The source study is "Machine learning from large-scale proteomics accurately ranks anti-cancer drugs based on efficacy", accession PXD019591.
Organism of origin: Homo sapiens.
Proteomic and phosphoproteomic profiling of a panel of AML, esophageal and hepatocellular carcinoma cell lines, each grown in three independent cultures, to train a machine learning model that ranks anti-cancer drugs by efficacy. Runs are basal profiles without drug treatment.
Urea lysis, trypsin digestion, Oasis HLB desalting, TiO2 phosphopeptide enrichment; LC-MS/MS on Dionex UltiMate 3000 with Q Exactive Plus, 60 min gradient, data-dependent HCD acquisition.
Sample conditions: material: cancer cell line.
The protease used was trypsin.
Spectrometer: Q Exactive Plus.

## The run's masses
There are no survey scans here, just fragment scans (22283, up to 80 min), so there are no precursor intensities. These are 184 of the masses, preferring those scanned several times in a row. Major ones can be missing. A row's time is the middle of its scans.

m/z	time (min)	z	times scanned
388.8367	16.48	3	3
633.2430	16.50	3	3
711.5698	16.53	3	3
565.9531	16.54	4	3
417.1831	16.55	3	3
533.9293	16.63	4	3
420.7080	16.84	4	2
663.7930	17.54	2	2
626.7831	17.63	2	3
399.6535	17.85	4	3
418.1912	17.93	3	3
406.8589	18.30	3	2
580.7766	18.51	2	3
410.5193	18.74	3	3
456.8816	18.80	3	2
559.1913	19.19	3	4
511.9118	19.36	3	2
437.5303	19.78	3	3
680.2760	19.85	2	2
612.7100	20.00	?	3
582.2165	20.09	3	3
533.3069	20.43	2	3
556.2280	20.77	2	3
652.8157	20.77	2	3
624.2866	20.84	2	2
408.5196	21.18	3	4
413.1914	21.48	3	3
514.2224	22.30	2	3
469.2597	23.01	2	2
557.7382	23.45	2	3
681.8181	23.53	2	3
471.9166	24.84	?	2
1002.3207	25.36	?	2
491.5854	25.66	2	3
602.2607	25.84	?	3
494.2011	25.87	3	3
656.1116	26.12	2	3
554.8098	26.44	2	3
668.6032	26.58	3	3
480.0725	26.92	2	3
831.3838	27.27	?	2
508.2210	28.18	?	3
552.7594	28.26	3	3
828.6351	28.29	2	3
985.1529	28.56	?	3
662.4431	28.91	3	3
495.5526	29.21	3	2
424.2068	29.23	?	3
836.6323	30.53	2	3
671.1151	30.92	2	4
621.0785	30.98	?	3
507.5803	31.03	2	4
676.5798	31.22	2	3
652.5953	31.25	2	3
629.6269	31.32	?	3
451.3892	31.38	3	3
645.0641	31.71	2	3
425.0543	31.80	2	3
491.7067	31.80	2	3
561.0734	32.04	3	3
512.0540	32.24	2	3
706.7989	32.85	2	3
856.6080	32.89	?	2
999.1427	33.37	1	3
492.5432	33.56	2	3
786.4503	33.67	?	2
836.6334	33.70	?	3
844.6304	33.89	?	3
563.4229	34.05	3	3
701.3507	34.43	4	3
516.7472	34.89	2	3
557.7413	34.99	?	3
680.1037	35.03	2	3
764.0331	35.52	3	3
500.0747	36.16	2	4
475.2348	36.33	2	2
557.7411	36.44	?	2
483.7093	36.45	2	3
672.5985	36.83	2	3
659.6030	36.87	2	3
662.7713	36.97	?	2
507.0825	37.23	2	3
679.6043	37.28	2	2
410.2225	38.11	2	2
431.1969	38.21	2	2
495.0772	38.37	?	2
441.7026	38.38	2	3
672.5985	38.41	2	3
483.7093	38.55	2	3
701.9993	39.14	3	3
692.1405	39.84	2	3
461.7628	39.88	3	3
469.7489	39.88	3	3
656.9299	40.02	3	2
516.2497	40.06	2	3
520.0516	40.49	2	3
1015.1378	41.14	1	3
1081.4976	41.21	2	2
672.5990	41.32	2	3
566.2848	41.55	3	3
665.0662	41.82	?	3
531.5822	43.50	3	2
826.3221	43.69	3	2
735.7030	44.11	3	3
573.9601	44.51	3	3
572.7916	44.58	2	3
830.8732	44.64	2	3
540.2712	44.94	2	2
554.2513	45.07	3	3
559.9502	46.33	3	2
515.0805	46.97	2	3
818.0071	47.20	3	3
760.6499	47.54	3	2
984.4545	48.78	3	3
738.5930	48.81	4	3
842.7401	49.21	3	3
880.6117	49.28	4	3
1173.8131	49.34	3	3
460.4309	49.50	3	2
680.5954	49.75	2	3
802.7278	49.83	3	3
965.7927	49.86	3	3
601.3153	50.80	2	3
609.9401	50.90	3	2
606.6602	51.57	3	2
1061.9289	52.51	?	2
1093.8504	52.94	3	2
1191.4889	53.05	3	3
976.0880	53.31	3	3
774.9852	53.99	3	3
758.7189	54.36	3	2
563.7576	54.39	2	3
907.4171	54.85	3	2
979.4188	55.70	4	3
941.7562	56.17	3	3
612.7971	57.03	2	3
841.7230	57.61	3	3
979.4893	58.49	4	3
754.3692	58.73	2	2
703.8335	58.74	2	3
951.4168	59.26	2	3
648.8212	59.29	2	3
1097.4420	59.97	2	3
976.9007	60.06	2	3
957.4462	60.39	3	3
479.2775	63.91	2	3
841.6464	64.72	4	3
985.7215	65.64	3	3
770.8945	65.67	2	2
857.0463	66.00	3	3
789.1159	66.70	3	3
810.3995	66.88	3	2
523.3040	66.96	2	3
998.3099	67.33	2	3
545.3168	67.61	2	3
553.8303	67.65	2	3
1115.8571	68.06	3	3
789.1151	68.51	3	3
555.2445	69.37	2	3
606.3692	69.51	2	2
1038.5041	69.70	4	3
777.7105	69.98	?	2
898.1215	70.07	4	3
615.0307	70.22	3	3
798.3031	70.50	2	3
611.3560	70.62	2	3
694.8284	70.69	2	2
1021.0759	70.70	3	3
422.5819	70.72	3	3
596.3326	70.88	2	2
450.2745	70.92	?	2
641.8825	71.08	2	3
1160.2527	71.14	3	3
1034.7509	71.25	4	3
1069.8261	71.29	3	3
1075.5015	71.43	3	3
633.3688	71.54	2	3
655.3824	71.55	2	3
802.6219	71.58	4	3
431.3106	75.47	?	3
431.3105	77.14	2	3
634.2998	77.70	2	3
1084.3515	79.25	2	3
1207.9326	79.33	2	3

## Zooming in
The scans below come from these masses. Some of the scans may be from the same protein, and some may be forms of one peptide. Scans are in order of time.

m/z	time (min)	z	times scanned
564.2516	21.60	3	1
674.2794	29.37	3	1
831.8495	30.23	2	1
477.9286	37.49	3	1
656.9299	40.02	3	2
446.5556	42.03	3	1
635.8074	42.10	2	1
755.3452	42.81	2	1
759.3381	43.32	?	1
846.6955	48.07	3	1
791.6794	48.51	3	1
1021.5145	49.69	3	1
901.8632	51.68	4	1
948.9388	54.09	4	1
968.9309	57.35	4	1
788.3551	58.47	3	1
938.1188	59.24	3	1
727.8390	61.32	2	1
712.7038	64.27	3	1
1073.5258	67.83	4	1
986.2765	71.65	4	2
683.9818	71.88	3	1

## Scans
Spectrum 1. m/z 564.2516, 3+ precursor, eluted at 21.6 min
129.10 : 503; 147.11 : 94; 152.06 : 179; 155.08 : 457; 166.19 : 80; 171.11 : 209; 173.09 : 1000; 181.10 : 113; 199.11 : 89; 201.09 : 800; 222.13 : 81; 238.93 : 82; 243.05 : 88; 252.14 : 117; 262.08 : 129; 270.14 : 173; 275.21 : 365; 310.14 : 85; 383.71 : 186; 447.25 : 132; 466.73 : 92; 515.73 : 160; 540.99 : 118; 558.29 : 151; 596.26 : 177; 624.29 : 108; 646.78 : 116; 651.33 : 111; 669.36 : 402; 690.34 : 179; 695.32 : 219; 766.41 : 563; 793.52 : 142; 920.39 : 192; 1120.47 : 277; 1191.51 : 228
Fragment annotation: 147.11 y1 +K; 275.21 y2 +K; 447.25 y4 +GD; 690.34 y6 +NE; 920.39 y8 +DD; 1120.47 y10 +AE; 1191.51 y11 +A; 596.26 y11^2; 646.78 y12^2 +T; 695.32 y13^2 +P; 201.09 b2 +AE; 129.10 y1-H2O; 558.29 y5-H2O; 624.29 b7-H2O; 173.09 a2; 171.11 internal TP-CO; 181.10 internal TP-H2O; 199.11 internal TP; 252.14 internal PTA-H2O; 270.14 internal PTA
First choice: AETPTAAEDDNEGDKK (0.99)
From: Eukaryotic translation initiation factor 5B (EIF5B, O60841)

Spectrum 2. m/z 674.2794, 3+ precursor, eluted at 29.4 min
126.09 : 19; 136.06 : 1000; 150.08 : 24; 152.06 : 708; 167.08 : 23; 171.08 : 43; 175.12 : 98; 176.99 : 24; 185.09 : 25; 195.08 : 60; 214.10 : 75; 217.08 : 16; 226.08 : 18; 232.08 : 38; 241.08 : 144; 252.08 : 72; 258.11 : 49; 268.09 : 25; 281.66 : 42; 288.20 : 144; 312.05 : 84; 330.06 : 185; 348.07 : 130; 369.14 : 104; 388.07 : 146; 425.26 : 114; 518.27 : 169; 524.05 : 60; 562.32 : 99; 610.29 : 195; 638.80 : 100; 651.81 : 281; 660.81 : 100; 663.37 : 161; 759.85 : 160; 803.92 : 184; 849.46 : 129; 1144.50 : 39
Fragment annotation: 175.12 y1 +R; 288.20 y2 +I; 425.26 y3 +H; 562.32 y4 +H; 281.66 y4^2; 663.37 y5 +T; 849.46 y7 +SV; 518.27 y9^2 +GE; 610.29 y11-H3PO4^2; 660.81 y12-H3PO4^2; 241.08 b2-H2O; 369.14 b3-H2O
First choice: EEQTDTS[Phospho]DGESVTHHIR (0.95)
From: Guanine nucleotide-binding protein-like 1 (GNL1, P36915)

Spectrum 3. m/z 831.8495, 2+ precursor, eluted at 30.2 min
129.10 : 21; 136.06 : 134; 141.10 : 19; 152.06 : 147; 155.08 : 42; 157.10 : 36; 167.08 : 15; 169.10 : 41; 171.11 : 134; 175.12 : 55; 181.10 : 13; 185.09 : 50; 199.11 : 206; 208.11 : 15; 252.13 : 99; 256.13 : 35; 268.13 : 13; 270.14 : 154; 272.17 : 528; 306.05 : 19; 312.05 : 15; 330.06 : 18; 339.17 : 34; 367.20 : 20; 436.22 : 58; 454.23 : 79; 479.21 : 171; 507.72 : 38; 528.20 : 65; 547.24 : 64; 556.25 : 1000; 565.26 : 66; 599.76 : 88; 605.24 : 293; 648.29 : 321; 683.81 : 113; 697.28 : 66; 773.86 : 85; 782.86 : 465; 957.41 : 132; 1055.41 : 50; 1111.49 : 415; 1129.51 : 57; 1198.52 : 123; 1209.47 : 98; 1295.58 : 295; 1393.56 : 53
Fragment annotation: 175.12 y1 +R; 272.17 y2 +P; 528.20 y10^2; 1209.47 y12 +PG; 605.24 y12^2; 1393.56 y14 +PS; 697.28 y14^2; 199.11 b2 +TP; 270.14 b3 +A; 367.20 b4 +P; 454.23 b5 +S; 957.41 y10-H3PO4; 479.21 y10-H3PO4^2; 507.72 y11-H3PO4^2; 1111.49 y12-H3PO4; 556.25 y12-H3PO4^2; 1198.52 y13-H3PO4; 599.76 y13-H3PO4^2; 1295.58 y14-H3PO4; 648.29 y14-H3PO4^2; 683.81 y15-H3PO4^2; 181.10 b2-H2O; 252.13 b3-H2O; 436.22 b5-H2O; 171.11 a2; 782.86 precursor-H3PO4^2; 141.10 internal PA-CO; 155.08 internal PG; 157.10 internal PS-CO; 167.08 internal PS-H2O; 169.10 internal PA; 185.09 internal PS; 256.13 internal APS; 339.17 internal PSPG
First choice: TPAPSPGPGSC[Carbamidomethyl]GSAS[Phospho]PR (0.90); alternatively TPAPSPGPGSC[Carbamidomethyl]GS[Phospho]ASPR (0.05)
From: D site-binding protein (DBP, Q10586)

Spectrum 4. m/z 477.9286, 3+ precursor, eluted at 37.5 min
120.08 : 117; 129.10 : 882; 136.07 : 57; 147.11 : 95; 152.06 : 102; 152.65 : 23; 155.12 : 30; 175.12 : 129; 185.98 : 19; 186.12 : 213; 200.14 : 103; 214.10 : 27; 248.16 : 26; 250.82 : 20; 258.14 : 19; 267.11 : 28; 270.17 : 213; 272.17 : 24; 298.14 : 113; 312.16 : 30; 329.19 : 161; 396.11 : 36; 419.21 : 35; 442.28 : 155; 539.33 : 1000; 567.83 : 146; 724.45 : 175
Fragment annotation: 175.12 y1 +R; 272.17 y2 +P; 329.19 y3 +G; 442.28 y4 +L; 539.33 y5 +P; 270.17 y5^2; 724.45 y7 +GK; 200.14 b2 +AK; 312.16 y3-NH3; 567.83 y11-H3PO4^2; 186.12 internal GK; 396.11 internal S[Phospho]DL
First choice: AKS[Phospho]DLLGKPLGPR (0.99)
From: Isoform 2 of Ribonucleoprotein PTB-binding 1 (RAVER1, Q8IY67-2) (or a close relative)

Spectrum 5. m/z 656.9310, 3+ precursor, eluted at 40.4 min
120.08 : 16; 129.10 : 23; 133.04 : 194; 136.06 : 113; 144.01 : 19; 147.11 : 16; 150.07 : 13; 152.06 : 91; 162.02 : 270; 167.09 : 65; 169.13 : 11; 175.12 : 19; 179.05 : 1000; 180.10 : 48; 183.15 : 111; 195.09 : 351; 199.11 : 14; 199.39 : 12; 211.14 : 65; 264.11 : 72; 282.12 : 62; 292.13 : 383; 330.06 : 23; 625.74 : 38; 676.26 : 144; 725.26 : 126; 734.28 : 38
Fragment annotation: 179.05 y1 +C[Carbamidomethyl]; 292.13 y2 +L; 195.09 b2 +GH; 282.12 b3 +S; 264.11 b3-H2O; 725.26 b13-H2O^2; 167.09 a2; 183.15 internal PI-CO; 211.14 internal PI; 133.04 C(cam) immonium
First choice: GHSTGYESDNHTT[Phospho]PILC[Carbamidomethyl] (0.45); alternatively GHSTGY[Phospho]ESDNHTTPILC[Carbamidomethyl] (0.15); alternatively GHSTGYES[Phospho]DNHTTPILC[Carbamidomethyl] (0.10); alternatively GHSTGYESDNHT[Phospho]TPILC[Carbamidomethyl] (0.10)
From: Isoform 2 of Wilms tumor protein (WT1, P19544-2), if the peptide is right

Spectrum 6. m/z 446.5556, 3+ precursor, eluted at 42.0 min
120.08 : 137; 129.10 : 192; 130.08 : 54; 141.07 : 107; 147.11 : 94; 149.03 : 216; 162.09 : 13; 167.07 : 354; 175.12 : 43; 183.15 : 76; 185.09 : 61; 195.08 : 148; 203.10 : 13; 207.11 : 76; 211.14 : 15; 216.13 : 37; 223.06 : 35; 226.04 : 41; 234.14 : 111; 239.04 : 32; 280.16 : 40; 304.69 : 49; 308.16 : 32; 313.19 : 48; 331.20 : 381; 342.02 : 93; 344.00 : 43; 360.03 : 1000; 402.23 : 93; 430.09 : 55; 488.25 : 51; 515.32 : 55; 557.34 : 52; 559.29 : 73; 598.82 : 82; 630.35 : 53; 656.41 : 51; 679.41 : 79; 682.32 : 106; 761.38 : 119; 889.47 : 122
Fragment annotation: 147.11 y1 +K; 234.14 y2 +S; 331.20 y3 +P; 402.23 y4 +A; 515.32 y5 +L; 630.35 y6 +D; 761.38 y7 +M; 889.47 y8 +K; 239.04 b2 +AS[Phospho]; 129.10 y1-H2O; 130.08 y1-NH3; 216.13 y2-H2O; 313.19 y3-H2O; 141.07 b2-H3PO4; 488.25 internal IKMD
First choice: AS[Phospho]PIKMDLAPSK (0.99)
From: Microtubule-associated protein 4 (MAP4, P27816)

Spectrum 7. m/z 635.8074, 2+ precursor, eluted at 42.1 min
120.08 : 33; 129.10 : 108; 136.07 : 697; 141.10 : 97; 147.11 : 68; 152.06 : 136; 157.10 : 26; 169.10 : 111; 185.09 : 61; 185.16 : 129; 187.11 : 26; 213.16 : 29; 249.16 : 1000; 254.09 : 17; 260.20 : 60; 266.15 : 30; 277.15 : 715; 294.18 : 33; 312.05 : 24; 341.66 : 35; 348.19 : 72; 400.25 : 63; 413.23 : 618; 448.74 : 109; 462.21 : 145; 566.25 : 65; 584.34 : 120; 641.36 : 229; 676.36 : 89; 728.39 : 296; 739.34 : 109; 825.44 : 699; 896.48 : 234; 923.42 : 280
Fragment annotation: 147.11 y1 +K; 260.20 y2 +L; 341.66 y6^2; 739.34 y7 +G; 923.42 y9 +PS; 462.21 y9^2; 277.15 b2 +YL; 348.19 b3 +A; 129.10 y1-H2O; 400.25 y4-H3PO4; 584.34 y6-H3PO4; 641.36 y7-H3PO4; 728.39 y8-H3PO4; 825.44 y9-H3PO4; 413.23 y9-H3PO4^2; 896.48 y10-H3PO4; 448.74 y10-H3PO4^2; 249.16 a2; 141.10 internal AP-CO; 157.10 internal PS-CO; 169.10 internal AP; 185.09 internal PS; 136.07 Y immonium
First choice: YLAPSGPSGT[Phospho]LK (0.55); alternatively YLAPSGPS[Phospho]GTLK (0.45)
From: Fascin (FSCN1, Q16658)

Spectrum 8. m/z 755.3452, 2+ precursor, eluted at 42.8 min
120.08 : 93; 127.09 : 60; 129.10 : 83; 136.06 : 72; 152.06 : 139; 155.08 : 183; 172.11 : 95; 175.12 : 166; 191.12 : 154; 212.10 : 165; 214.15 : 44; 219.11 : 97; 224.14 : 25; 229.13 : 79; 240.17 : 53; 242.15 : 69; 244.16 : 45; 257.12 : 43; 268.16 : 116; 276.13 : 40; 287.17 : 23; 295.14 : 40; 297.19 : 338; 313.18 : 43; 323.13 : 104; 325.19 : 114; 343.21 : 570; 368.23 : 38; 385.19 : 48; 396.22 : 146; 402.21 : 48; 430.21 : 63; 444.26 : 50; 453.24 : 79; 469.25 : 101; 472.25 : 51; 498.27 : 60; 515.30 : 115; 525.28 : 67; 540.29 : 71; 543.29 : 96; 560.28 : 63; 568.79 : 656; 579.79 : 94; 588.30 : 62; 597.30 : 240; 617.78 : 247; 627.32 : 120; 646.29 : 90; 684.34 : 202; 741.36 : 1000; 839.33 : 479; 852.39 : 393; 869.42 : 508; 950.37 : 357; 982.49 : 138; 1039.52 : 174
Fragment annotation: 175.12 y1 +R; 343.21 y3 +PA; 839.33 y9; 617.78 y13^2; 646.29 y14^2 +G; 219.11 b2 +AF; 276.13 b3 +G; 430.21 b5 +PG; 543.29 b6 +L; 229.13 y2-NH3; 469.25 y5-H3PO4; 540.29 y6-H3PO4; 627.32 y7-H3PO4; 684.34 y8-H3PO4; 741.36 y9-H3PO4; 869.42 y10-H3PO4; 950.37 y10-NH3; 982.49 y11-H3PO4; 1039.52 y12-H3PO4; 568.79 y13-H3PO4^2; 597.30 y14-H3PO4^2; 525.28 b6-H2O; 191.12 a2; 402.21 a5; 515.30 a6; 127.09 internal GP-CO; 155.08 internal GP; 212.10 internal GPG; 214.15 internal LQ-CO; 242.15 internal LQ; 268.16 internal PGL; 325.19 internal GPGL; 396.22 internal PGLQ; 453.24 internal PGLQG; 120.08 F immonium
First choice: AFGPGLQGGSAGS[Phospho]PAR (0.98)
From: Filamin-A (FLNA, P21333)

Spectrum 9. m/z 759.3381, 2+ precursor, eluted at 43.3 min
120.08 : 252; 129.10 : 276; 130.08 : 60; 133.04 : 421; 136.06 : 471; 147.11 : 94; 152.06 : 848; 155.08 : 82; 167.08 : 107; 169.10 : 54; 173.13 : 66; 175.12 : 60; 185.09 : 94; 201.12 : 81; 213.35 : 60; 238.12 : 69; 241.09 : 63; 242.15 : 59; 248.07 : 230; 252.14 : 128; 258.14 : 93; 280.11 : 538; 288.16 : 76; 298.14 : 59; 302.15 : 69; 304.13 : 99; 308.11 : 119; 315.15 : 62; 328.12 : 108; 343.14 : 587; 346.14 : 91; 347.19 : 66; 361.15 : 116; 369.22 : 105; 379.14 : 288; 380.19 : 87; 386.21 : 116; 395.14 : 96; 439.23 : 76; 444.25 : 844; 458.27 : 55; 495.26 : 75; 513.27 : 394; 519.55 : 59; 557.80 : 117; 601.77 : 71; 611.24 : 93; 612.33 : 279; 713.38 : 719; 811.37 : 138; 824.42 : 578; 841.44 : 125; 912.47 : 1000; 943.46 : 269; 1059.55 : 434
Fragment annotation: 147.11 y1 +K; 347.19 y3 +AE; 444.25 y4 +P; 611.24 y5 +S[Phospho]; 811.37 y7 +TV; 201.12 b2 +LS; 361.15 b3 +C[Carbamidomethyl]; 129.10 y1-H2O; 130.08 y1-NH3; 258.14 y2-H2O; 513.27 y5-H3PO4; 612.33 y6-H3PO4; 713.38 y7-H3PO4; 841.44 y8-H3PO4; 912.47 y9-H3PO4; 1059.55 y10-H3PO4; 343.14 b3-H2O; 173.13 a2; 169.10 internal PA; 248.07 internal SC[Carbamidomethyl]; 280.11 internal C[Carbamidomethyl]F-CO; 298.14 internal PAE; 308.11 internal C[Carbamidomethyl]F; 379.14 internal C[Carbamidomethyl]FA; 395.14 internal SC[Carbamidomethyl]F; 120.08 F immonium; 133.04 C(cam) immonium
First choice: LSC[Carbamidomethyl]FAQTVS[Phospho]PAEK (0.99)
From: Fascin (FSCN1, Q16658)

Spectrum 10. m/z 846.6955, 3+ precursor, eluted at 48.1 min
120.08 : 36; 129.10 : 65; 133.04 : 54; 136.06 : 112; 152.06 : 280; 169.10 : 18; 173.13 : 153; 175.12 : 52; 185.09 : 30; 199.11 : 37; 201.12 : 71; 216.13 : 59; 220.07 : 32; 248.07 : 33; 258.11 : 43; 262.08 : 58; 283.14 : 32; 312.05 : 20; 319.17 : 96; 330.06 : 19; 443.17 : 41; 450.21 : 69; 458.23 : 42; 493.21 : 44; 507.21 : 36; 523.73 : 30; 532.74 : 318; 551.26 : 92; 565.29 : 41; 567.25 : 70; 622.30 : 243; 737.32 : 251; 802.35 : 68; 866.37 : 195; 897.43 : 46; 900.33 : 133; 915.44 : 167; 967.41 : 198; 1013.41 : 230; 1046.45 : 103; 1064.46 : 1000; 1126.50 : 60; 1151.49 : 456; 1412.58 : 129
Fragment annotation: 175.12 y1 +R; 319.17 y3 +GS; 450.21 y4 +M; 551.26 y5 +T; 622.30 y6 +A; 737.32 y7 +D; 866.37 y8 +E; 967.41 y9 +T; 1064.46 y10 +P; 532.74 y10^2; 1151.49 y11 +S; 1412.58 y13 +TC[Carbamidomethyl]; 201.12 b2 +SL; 900.33 b8; 1013.41 b9 +L; 507.21 b9^2; 1126.50 b10 +L; 1046.45 y10-H2O; 523.73 y10-H2O^2; 567.25 y11-H2O^2; 802.35 b8-H3PO4; 915.44 b9-H3PO4; 458.23 b9-H3PO4^2; 565.29 b11-H3PO4^2; 173.13 a2; 185.09 internal SP; 199.11 internal PT; 216.13 internal SK; 220.07 internal C[Carbamidomethyl]S-CO; 248.07 internal C[Carbamidomethyl]S; 262.08 internal TC[Carbamidomethyl]; 443.17 internal PTED; 133.04 C(cam) immonium
First choice: SLSKS[Phospho]DSDLLTC[Carbamidomethyl]SPTEDATMGSR (0.45); alternatively SLS[Phospho]KSDSDLLTC[Carbamidomethyl]SPTEDATMGSR (0.30); alternatively SLSKSDS[Phospho]DLLTC[Carbamidomethyl]SPTEDATMGSR (0.20)
From: Ankyrin repeat and SAM domain-containing protein 1A (ANKS1A, Q92625)

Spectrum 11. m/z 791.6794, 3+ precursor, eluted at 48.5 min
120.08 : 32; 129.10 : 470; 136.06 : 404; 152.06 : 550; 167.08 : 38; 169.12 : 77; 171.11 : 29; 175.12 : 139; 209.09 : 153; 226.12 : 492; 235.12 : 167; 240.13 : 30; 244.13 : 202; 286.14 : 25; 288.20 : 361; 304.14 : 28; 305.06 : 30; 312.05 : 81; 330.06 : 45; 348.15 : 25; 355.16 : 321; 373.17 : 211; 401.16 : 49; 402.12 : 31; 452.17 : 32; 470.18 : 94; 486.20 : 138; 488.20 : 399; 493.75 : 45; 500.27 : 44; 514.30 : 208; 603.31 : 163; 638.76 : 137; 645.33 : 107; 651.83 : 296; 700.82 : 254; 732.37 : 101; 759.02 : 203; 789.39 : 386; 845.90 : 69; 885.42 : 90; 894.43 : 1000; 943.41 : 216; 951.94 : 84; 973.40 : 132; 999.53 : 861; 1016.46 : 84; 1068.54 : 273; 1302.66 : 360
Fragment annotation: 175.12 y1 +R; 288.20 y2 +I; 514.30 y4 +PE; 645.33 y5 +M; 732.37 y6 +S; 789.39 y7 +G; 999.53 y9 +PL; 500.27 y9^2; 700.82 y12^2 +PHS[Phospho]; 943.41 y16^2; 244.13 b2 +DK; 373.17 b3 +E; 488.20 b4 +D; 973.40 b8; 1068.54 y10-H3PO4; 603.31 y11-H3PO4^2; 1302.66 y12-H3PO4; 651.83 y12-H3PO4^2; 845.90 y15-H3PO4^2; 894.43 y16-H3PO4^2; 951.94 y17-H3PO4^2; 1016.46 y18-H3PO4^2; 226.12 b2-H2O; 355.16 b3-H2O; 470.18 b4-H2O; 348.15 b6-H2O^2; 638.76 b11-H3PO4^2; 759.02 precursor-H3PO4^3; 171.11 internal LG; 235.12 internal PH; 305.06 internal HS[Phospho]; 402.12 internal PHS[Phospho]; 486.20 internal PQEM
First choice: DKEDPQEMPHS[Phospho]PLGSMPEIR (0.99)
From: Sp110 nuclear body protein (SP110, Q9HB58)

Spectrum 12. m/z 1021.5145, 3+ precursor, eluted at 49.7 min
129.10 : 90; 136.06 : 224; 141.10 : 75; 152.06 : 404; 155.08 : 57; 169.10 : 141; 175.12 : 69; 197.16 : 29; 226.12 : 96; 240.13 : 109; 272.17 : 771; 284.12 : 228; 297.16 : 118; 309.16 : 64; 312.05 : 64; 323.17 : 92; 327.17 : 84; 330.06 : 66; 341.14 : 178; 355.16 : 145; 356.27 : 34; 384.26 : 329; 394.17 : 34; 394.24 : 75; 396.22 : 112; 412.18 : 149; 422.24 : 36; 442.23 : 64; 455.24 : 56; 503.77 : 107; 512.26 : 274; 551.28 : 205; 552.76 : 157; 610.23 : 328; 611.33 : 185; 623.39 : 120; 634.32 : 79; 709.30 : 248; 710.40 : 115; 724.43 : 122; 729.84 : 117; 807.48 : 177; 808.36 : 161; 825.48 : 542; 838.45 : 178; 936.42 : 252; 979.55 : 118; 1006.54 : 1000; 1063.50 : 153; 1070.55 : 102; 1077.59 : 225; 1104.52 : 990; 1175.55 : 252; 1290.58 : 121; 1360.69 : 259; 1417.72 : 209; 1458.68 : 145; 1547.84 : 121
Fragment annotation: 175.12 y1 +R; 272.17 y2 +P; 610.23 y6; 709.30 y7 +V; 808.36 y8 +V; 936.42 y10 +GA; 1104.52 y12 +PA; 552.76 y12^2; 1175.55 y13 +A; 1290.58 y14 +D; 1458.68 y16 +PA; 729.84 y16^2; 384.26 b4; 623.39 b7 +PAA; 724.43 b8 +T; 825.48 b9 +T; 979.55 b11 +PG; 1547.84 b17; 455.24 y5-H3PO4; 512.26 y6-H3PO4; 611.33 y7-H3PO4; 710.40 y8-H3PO4; 838.45 y10-H3PO4; 1006.54 y12-H3PO4; 503.77 y12-H3PO4^2; 1077.59 y13-H3PO4; 1360.69 y16-H3PO4; 1417.72 y17-H3PO4; 1070.55 y25-H3PO4^2; 807.48 b9-H2O; 356.27 a4; 141.10 internal PA-CO; 155.08 internal PG; 169.10 internal PA; 226.12 internal AGP; 240.13 internal PAA; 284.12 internal PAD; 297.16 internal AGPA; 309.16 internal PGPG; 327.17 internal TAGP; 341.14 internal GPAD; 355.16 internal PADA; 396.22 internal PAGAV; 422.24 internal PGPGL; 442.23 internal PAATT; 551.28 internal PGPGLE
First choice: KAALPAATTPGPGLETAGPADAPAGAVVGGGS[Phospho]PR (0.99)
From: D site-binding protein (DBP, Q10586)

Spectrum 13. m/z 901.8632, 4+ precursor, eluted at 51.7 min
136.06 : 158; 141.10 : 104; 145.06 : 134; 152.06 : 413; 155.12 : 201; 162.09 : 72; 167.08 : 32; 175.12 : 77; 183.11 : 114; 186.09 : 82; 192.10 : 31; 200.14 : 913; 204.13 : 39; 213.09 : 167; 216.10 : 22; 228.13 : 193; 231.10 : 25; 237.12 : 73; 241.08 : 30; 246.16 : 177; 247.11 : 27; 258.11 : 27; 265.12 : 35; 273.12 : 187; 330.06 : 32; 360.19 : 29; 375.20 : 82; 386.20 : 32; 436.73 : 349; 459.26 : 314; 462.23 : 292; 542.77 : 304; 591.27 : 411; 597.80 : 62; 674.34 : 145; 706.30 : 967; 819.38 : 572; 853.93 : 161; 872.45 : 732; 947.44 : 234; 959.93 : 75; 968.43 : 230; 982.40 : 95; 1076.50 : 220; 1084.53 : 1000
Fragment annotation: 175.12 y1 +R; 246.16 y2 +A; 375.20 y3 +E; 462.23 y4 +S; 591.27 y5 +E; 706.30 y6 +D; 819.38 y7 +L; 947.44 y8 +Q; 228.13 b2 +NI; 200.14 a2; 213.09 internal TE-H2O; 231.10 internal TE; 258.11 internal EQ
First choice: NIDDAS[Phospho]QMDLFHRDSDDDQTEEQLDESEAR (0.45); alternatively NIDDASQMDLFHRDS[Phospho]DDDQTEEQLDESEAR (0.30); alternatively NIDDASQMDLFHRDSDDDQT[Phospho]EEQLDESEAR (0.15)
From: Claspin (CLSPN, Q9HAW4)

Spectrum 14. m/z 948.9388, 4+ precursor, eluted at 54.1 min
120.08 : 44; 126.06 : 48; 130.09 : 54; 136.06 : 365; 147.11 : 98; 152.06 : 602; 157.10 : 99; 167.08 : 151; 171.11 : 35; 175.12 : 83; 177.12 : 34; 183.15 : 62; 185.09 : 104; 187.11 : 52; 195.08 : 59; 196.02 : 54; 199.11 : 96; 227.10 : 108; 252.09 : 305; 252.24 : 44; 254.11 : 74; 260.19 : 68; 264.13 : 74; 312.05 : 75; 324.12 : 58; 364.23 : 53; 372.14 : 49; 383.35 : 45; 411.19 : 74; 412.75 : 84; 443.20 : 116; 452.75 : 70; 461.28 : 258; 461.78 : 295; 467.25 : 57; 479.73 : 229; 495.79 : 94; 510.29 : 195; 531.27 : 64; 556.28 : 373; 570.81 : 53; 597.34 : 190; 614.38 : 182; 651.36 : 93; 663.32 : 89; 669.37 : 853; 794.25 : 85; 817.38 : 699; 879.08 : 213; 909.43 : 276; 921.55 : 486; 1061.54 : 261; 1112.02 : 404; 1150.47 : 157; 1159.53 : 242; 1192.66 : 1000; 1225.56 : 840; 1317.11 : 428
Fragment annotation: 147.11 y1 +K; 260.19 y2 +L; 510.29 y4 +SY; 909.43 y17^2; 1225.56 y23^2; 817.38 y23^3; 443.20 b4; 556.28 b5 +L; 669.37 b6 +L; 1159.53 b10; 130.09 y1-NH3; 651.36 b6-H2O; 1061.54 b10-H3PO4; 531.27 b10-H3PO4^2; 364.23 internal HLL; 411.19 internal PEPS; 120.08 F immonium
First choice: SFAHLLPS[Phospho]PEPSPEGSYVGQHSQGLGGHYADSYLK (0.90)
From: Isoform 2 of Ribonucleoprotein PTB-binding 1 (RAVER1, Q8IY67-2)

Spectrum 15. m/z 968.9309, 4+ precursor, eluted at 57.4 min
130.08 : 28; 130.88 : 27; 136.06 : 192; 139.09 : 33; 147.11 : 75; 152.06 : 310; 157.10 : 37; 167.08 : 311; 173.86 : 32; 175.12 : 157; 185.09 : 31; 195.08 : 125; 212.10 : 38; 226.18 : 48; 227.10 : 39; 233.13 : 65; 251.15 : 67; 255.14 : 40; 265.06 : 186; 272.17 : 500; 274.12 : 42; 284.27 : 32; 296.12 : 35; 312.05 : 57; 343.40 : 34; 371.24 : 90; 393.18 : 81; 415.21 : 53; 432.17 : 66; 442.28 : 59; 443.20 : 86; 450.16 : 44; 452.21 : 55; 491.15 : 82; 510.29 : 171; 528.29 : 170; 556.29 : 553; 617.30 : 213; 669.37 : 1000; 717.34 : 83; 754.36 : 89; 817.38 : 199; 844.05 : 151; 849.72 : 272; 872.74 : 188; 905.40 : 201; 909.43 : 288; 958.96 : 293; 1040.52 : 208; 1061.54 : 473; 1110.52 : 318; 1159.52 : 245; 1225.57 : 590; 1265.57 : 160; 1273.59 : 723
Against scan 14, this peptide measures about 79.97 Da heavier. Shared peaks include that scan's b5, b6, b10, y1, y4, y17^2, y23^2 and y23^3.
Fragment annotation: 147.11 y1 +K; 510.29 y4 +SYL; 1110.52 y10; 909.43 y17^2; 958.96 y18^2 +V; 1225.57 y23^2; 817.38 y23^3; 905.40 y25^3 +PS[Phospho]; 443.20 b4; 556.29 b5 +L; 669.37 b6 +L; 1159.52 b10; 130.08 y1-NH3; 1061.54 b10-H3PO4; 415.21 a4; 528.29 a5; 157.10 internal VG; 227.10 internal PE; 251.15 internal HL; 265.06 internal PS[Phospho]; 491.15 internal PS[Phospho]PE
First choice: SFAHLLPS[Phospho]PEPS[Phospho]PEGSYVGQHSQGLGGHYADSYLK (0.80); alternatively SFAHLLPS[Phospho]PEPSPEGS[Phospho]YVGQHSQGLGGHYADSYLK (0.05)
From: Isoform 2 of Ribonucleoprotein PTB-binding 1 (RAVER1, Q8IY67-2)

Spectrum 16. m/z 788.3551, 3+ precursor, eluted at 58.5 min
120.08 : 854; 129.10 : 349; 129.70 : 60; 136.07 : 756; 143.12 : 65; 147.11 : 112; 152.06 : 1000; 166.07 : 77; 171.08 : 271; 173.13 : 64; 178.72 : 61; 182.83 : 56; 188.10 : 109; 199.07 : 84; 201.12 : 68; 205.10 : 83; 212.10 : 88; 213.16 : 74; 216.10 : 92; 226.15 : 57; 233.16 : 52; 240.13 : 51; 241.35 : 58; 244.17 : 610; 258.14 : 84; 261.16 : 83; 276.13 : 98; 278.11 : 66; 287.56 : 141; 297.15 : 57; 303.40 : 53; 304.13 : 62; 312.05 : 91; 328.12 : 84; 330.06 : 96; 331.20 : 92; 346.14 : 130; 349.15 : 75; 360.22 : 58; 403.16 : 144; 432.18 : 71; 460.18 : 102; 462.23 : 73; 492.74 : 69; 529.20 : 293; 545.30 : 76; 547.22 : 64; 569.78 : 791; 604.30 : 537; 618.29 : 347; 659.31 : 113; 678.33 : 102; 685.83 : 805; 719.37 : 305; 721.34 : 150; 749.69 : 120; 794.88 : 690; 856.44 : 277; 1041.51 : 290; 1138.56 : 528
Fragment annotation: 147.11 y1 +K; 244.17 y2 +P; 331.20 y3 +S; 719.37 y7; 856.44 y8 +H; 1041.51 y11 +GGA; 1138.56 y12 +P; 569.78 y12^2; 216.10 b2 +QS; 129.10 y1-H2O; 226.15 y2-H2O; 604.30 y13-H3PO4^2; 685.83 y14-H3PO4^2; 721.34 y15-H3PO4^2; 794.88 y16-H3PO4^2; 199.07 b2-NH3; 346.14 b3-NH3; 403.16 b4-NH3; 460.18 b5-NH3; 547.22 b6-NH3; 659.31 b7-H2O; 188.10 a2; 173.13 internal SL-CO; 201.12 internal SL; 205.10 internal FG; 212.10 internal PGG; 233.16 internal LF-CO; 240.13 internal GSL-H2O; 258.14 internal GSL; 261.16 internal LF; 349.15 internal SFGG; 120.08 F immonium
First choice: QSFGGSLFAYS[Phospho]PGGAHGMLSSPK (0.99)
From: AT-rich interactive domain-containing protein 3A (ARID3A, Q99856)

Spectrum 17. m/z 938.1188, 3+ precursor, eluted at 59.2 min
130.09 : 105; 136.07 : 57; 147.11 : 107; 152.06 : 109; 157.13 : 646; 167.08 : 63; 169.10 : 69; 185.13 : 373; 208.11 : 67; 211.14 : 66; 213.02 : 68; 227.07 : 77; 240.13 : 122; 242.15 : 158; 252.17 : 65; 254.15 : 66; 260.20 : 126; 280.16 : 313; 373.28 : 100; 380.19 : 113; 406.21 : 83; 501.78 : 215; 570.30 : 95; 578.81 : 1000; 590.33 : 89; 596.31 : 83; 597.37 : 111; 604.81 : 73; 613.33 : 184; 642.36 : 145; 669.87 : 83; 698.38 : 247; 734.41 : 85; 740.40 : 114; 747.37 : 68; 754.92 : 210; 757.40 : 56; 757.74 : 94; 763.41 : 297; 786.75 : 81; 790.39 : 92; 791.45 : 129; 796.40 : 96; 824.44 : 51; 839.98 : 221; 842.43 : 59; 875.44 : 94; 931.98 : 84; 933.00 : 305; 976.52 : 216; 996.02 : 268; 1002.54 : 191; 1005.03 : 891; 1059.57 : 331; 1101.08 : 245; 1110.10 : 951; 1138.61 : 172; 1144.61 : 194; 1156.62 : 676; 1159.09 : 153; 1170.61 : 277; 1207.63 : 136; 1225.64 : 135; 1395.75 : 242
Fragment annotation: 147.11 y1 +K; 260.20 y2 +L; 373.28 y3 +L; 597.37 y5 +SH; 791.45 y7 +GH; 1002.54 y9 +PN; 501.78 y9^2; 1059.57 y10 +G; 1156.62 y11 +P; 578.81 y11^2; 747.37 y14^2 +GLS[Phospho]; 1159.09 y23^2; 185.13 b2 +AI; 242.15 b3 +G; 130.09 y1-NH3; 1138.61 y11-H2O; 570.30 y11-NH3^2; 1225.64 y12-H3PO4; 613.33 y12-H3PO4^2; 669.87 y13-H3PO4^2; 1395.75 y14-H3PO4; 698.38 y14-H3PO4^2; 754.92 y15-H3PO4^2; 839.98 y17-H3PO4^2; 933.00 y19-H3PO4^2; 976.52 y20-H3PO4^2; 1005.03 y21-H3PO4^2; 1110.10 y23-H3PO4^2; 157.13 a2; 211.14 internal PL
First choice: AIGSS[Phospho]PLGSGEGLLGLS[Phospho]PGPNGHSHLLK (0.80); alternatively AIGS[Phospho]SPLGSGEGLLGLS[Phospho]PGPNGHSHLLK (0.15)
From: Isoform 2 of Ribonucleoprotein PTB-binding 1 (RAVER1, Q8IY67-2) (or a close relative)

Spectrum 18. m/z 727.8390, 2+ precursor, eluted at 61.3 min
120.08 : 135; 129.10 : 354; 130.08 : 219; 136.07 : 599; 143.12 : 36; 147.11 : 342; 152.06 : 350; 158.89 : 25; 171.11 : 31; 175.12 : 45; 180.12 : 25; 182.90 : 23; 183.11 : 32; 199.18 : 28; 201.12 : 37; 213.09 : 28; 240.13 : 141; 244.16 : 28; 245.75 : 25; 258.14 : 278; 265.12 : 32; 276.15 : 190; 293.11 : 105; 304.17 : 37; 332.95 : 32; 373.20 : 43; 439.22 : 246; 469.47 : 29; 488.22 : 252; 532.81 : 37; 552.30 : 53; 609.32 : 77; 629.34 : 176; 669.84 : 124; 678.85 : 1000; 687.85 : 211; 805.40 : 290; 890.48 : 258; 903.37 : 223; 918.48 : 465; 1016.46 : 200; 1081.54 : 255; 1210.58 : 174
Fragment annotation: 147.11 y1 +K; 276.15 y2 +E; 439.22 y3 +Y; 552.30 y4 +L; 609.32 y5 +G; 304.17 b2 +RF; 903.37 b7; 1016.46 b8 +L; 129.10 y1-H2O; 130.08 y1-NH3; 258.14 y2-H2O; 373.20 b3-H3PO4; 488.22 b4-H3PO4; 805.40 b7-H3PO4; 918.48 b8-H3PO4; 1081.54 b9-H3PO4; 1210.58 b10-H3PO4; 678.85 precursor-H3PO4^2; 143.12 internal LG-CO; 171.11 internal LG; 265.12 internal YE-CO; 293.11 internal YE; 120.08 F immonium; 136.07 Y immonium
First choice: RFS[Phospho]DFLGLYEK (0.99)
From: Sorting nexin-1 (SNX1, Q13596)

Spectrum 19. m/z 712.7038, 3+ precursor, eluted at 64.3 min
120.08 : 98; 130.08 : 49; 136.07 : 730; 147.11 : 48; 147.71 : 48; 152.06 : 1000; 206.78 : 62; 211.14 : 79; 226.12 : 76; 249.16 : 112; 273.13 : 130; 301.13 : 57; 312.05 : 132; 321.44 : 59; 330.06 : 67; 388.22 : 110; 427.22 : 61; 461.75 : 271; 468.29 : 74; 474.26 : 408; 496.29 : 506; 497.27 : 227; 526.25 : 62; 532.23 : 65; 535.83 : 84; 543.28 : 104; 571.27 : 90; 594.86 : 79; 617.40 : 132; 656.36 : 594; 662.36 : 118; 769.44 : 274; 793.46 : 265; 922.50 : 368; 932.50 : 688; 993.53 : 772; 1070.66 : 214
Fragment annotation: 147.11 y1 +K; 474.26 y4 +PTE; 496.29 b4; 793.46 b7 +PSL; 922.50 b8 +E; 461.75 b8^2; 993.53 b9 +A; 497.27 b9^2; 130.08 y1-NH3; 543.28 y5-H3PO4; 656.36 y6-H3PO4; 769.44 y7-H3PO4; 932.50 y8-H3PO4; 662.36 b6-H2O; 388.22 b7-H2O^2; 468.29 a4; 211.14 internal PI; 427.22 internal PSLE
First choice: REPIPSLEAIYLLS[Phospho]PTEK (0.99)
From: Syntaxin-binding protein 2 (STXBP2, Q15833)

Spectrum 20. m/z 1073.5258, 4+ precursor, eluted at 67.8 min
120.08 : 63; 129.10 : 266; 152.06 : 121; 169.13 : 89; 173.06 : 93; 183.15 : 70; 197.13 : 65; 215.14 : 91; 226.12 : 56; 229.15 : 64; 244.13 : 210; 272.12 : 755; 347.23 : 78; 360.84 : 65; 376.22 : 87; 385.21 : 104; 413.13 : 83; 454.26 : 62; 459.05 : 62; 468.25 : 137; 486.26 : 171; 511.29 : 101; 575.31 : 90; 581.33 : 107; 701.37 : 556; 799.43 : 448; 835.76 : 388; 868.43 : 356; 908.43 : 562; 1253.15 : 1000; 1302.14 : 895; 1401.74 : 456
Fragment annotation: 376.22 y3 +TQK; 575.31 y5 +AQ; 1401.74 y12; 701.37 y12^2; 799.43 y14^2 +PV; 1302.14 y23^2; 868.43 y23^3; 173.06 b2 +DG; 272.12 b3 +V; 385.21 b4 +L; 486.26 b5 +T; 129.10 y1-H2O; 1253.15 y23-H3PO4^2; 468.25 b5-H2O; 581.33 b6-H2O; 244.13 a3; 169.13 internal VP-CO; 197.13 internal VP; 215.14 internal LT; 454.26 internal PIKD; 511.29 internal PAKDV
First choice: DGVLTLANNVT[Phospho]PAKDVPPLSETEAT[Phospho]PVPIKDMEIAQTQK (0.35); alternatively DGVLTLANNVT[Phospho]PAKDVPPLS[Phospho]ETEATPVPIKDMEIAQTQK (0.15); alternatively DGVLTLANNVT[Phospho]PAKDVPPLSET[Phospho]EATPVPIKDMEIAQTQK (0.10)
From: Microtubule-associated protein 4 (MAP4, P27816), if the peptide is right

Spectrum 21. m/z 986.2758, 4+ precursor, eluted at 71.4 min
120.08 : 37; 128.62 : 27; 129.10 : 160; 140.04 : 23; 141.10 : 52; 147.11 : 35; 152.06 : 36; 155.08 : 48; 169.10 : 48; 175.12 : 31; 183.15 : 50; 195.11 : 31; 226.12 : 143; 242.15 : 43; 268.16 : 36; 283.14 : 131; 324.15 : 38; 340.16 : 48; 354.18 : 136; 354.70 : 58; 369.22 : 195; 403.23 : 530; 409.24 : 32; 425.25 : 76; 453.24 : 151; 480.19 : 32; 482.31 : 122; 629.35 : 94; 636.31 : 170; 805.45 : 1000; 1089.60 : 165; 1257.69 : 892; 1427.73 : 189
Fragment annotation: 175.12 y1 +R; 369.22 y3 +PP; 482.31 y4 +L; 354.70 y6^2 +PE; 805.45 y7 +P; 403.23 y7^2; 1089.60 y11; 1257.69 y13 +PA; 629.35 y13^2; 1427.73 b14; 141.10 internal PA-CO; 155.08 internal PG; 169.10 internal PA; 195.11 internal PP; 226.12 internal QP; 242.15 internal LQ; 268.16 internal PGI; 283.14 internal QPG; 340.16 internal PAGGG; 354.18 internal QPGA; 453.24 internal PAGGGL
First choice: KPGILGDS[Phospho]PLGALQPGAQPANPLLGELPAGGGLPPELPPR (0.60)
From: Isoform 2 of Ribonucleoprotein PTB-binding 1 (RAVER1, Q8IY67-2) (or a close relative), if the peptide is right

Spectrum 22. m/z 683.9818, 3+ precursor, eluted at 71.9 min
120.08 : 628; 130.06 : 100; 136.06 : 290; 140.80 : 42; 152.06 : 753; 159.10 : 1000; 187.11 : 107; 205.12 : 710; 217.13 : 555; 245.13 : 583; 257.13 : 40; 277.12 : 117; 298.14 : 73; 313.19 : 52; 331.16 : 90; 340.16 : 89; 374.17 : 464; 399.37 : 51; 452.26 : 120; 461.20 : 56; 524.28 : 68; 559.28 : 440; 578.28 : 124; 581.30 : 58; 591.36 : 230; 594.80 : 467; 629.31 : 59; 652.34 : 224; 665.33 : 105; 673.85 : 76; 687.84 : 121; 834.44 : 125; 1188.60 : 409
Fragment annotation: 205.12 y2 +SV; 578.28 y5 +PFE; 340.16 b3 +TTH; 524.28 b5 +LA; 581.30 b6 +G; 652.34 b7 +A; 187.11 y2-H2O; 834.44 b9-H3PO4; 559.28 b12-H3PO4^2; 1188.60 b13-H3PO4; 594.80 b13-H3PO4^2; 687.84 b14-H3PO4^2; 217.13 internal PF-CO; 245.13 internal PF; 277.12 internal FE; 313.19 internal LAGA; 374.17 internal PFE; 461.20 internal PFES; 120.08 F immonium
First choice: TTHLAGALS[Phospho]PGEAWPFESV (0.99)
From: Coiled-coil domain-containing protein 9 (CCDC9, Q9Y3X0)

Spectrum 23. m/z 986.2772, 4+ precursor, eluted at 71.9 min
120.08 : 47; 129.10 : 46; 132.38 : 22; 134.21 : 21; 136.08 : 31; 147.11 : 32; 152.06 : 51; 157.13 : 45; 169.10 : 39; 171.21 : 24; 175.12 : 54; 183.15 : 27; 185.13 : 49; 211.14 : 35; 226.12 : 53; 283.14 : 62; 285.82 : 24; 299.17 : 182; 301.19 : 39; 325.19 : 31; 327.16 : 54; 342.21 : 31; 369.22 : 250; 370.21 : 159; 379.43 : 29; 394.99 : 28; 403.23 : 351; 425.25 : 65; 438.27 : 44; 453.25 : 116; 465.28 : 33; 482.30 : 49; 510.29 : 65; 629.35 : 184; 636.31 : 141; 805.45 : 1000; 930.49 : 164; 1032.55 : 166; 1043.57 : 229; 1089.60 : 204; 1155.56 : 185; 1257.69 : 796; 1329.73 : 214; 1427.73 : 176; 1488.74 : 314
Fragment annotation: 175.12 y1 +R; 369.22 y3 +PP; 482.30 y4 +L; 805.45 y7 +PPE; 403.23 y7^2; 1089.60 y11; 1257.69 y13 +PA; 629.35 y13^2; 1427.73 b14; 465.28 y4-NH3; 1329.73 b14-H3PO4; 157.13 internal AL-CO; 169.10 internal PA; 183.15 internal PL-CO; 185.13 internal AL; 211.14 internal PL; 226.12 internal QP; 283.14 internal QPG; 325.19 internal NPL; 370.21 internal GALQ; 438.27 internal NPLL; 453.25 internal PAGGGL; 510.29 internal PLLGE
First choice: KPGILGDS[Phospho]PLGALQPGAQPANPLLGELPAGGGLPPELPPR (0.60)
From: Isoform 2 of Ribonucleoprotein PTB-binding 1 (RAVER1, Q8IY67-2) (or a close relative), if the peptide is right

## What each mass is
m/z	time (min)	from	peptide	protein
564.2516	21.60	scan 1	AETPTAAEDDNEGDKK	EIF5B
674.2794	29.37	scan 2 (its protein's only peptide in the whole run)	EEQTDTS[Phospho]DGESVTHHIR	GNL1 (rests on one peptide)
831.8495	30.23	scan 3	TPAPSPGPGSC[Carbamidomethyl]GSAS[Phospho]PR (site uncertain)	DBP
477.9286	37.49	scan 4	AKS[Phospho]DLLGKPLGPR	RAVER1 (or a close relative)
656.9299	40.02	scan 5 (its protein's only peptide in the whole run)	GHSTGYESDNHTT[Phospho]PILC[Carbamidomethyl] (only a guess)	WT1, if the peptide is right (rests on one peptide)
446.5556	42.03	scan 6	AS[Phospho]PIKMDLAPSK	MAP4
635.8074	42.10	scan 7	YLAPSGPSGT[Phospho]LK (site uncertain)	FSCN1
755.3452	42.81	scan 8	AFGPGLQGGSAGS[Phospho]PAR	FLNA
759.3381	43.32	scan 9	LSC[Carbamidomethyl]FAQTVS[Phospho]PAEK	FSCN1
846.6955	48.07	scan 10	SLSKS[Phospho]DSDLLTC[Carbamidomethyl]SPTEDATMGSR (site uncertain)	ANKS1A
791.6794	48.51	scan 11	DKEDPQEMPHS[Phospho]PLGSMPEIR	SP110
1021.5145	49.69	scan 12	KAALPAATTPGPGLETAGPADAPAGAVVGGGS[Phospho]PR	DBP
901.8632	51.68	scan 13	NIDDAS[Phospho]QMDLFHRDSDDDQTEEQLDESEAR (site uncertain)	CLSPN
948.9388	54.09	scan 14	SFAHLLPS[Phospho]PEPSPEGSYVGQHSQGLGGHYADSYLK	RAVER1
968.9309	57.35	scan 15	SFAHLLPS[Phospho]PEPS[Phospho]PEGSYVGQHSQGLGGHYADSYLK (site uncertain)	RAVER1
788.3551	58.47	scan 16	QSFGGSLFAYS[Phospho]PGGAHGMLSSPK	ARID3A
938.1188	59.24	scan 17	AIGSS[Phospho]PLGSGEGLLGLS[Phospho]PGPNGHSHLLK (site uncertain)	RAVER1 (or a close relative)
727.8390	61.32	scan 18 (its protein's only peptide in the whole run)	RFS[Phospho]DFLGLYEK	SNX1 (rests on one peptide)
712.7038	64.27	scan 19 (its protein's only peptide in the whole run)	REPIPSLEAIYLLS[Phospho]PTEK	STXBP2 (rests on one peptide)
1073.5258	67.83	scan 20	DGVLTLANNVT[Phospho]PAKDVPPLSETEAT[Phospho]PVPIKDMEIAQTQK (only a guess)	MAP4, if the peptide is right
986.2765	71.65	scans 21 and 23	KPGILGDS[Phospho]PLGALQPGAQPANPLLGELPAGGGLPPELPPR (uncertain)	RAVER1 (or a close relative), if the peptide is right
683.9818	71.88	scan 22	TTHLAGALS[Phospho]PGEAWPFESV	CCDC9

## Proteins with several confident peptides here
- Scans 3 and 12: 2 peptides of D site-binding protein (DBP, Q10586). These scans cover residues 55-88 and 147-163 of its 325 residues.
- Scans 4, 14, 15 and 17: 3 peptides of Isoform 2 of Ribonucleoprotein PTB-binding 1 (RAVER1, Q8IY67-2). These scans cover residues 189-201, 664-691 and 700-734 of its 739 residues. 2 of the peptides could also come from a close relative. Scans 21 and 23 may belong here too.
- Scans 7 and 9: 2 peptides of Fascin (FSCN1, Q16658). These scans cover residues 119-131 and 230-241 of its 493 residues.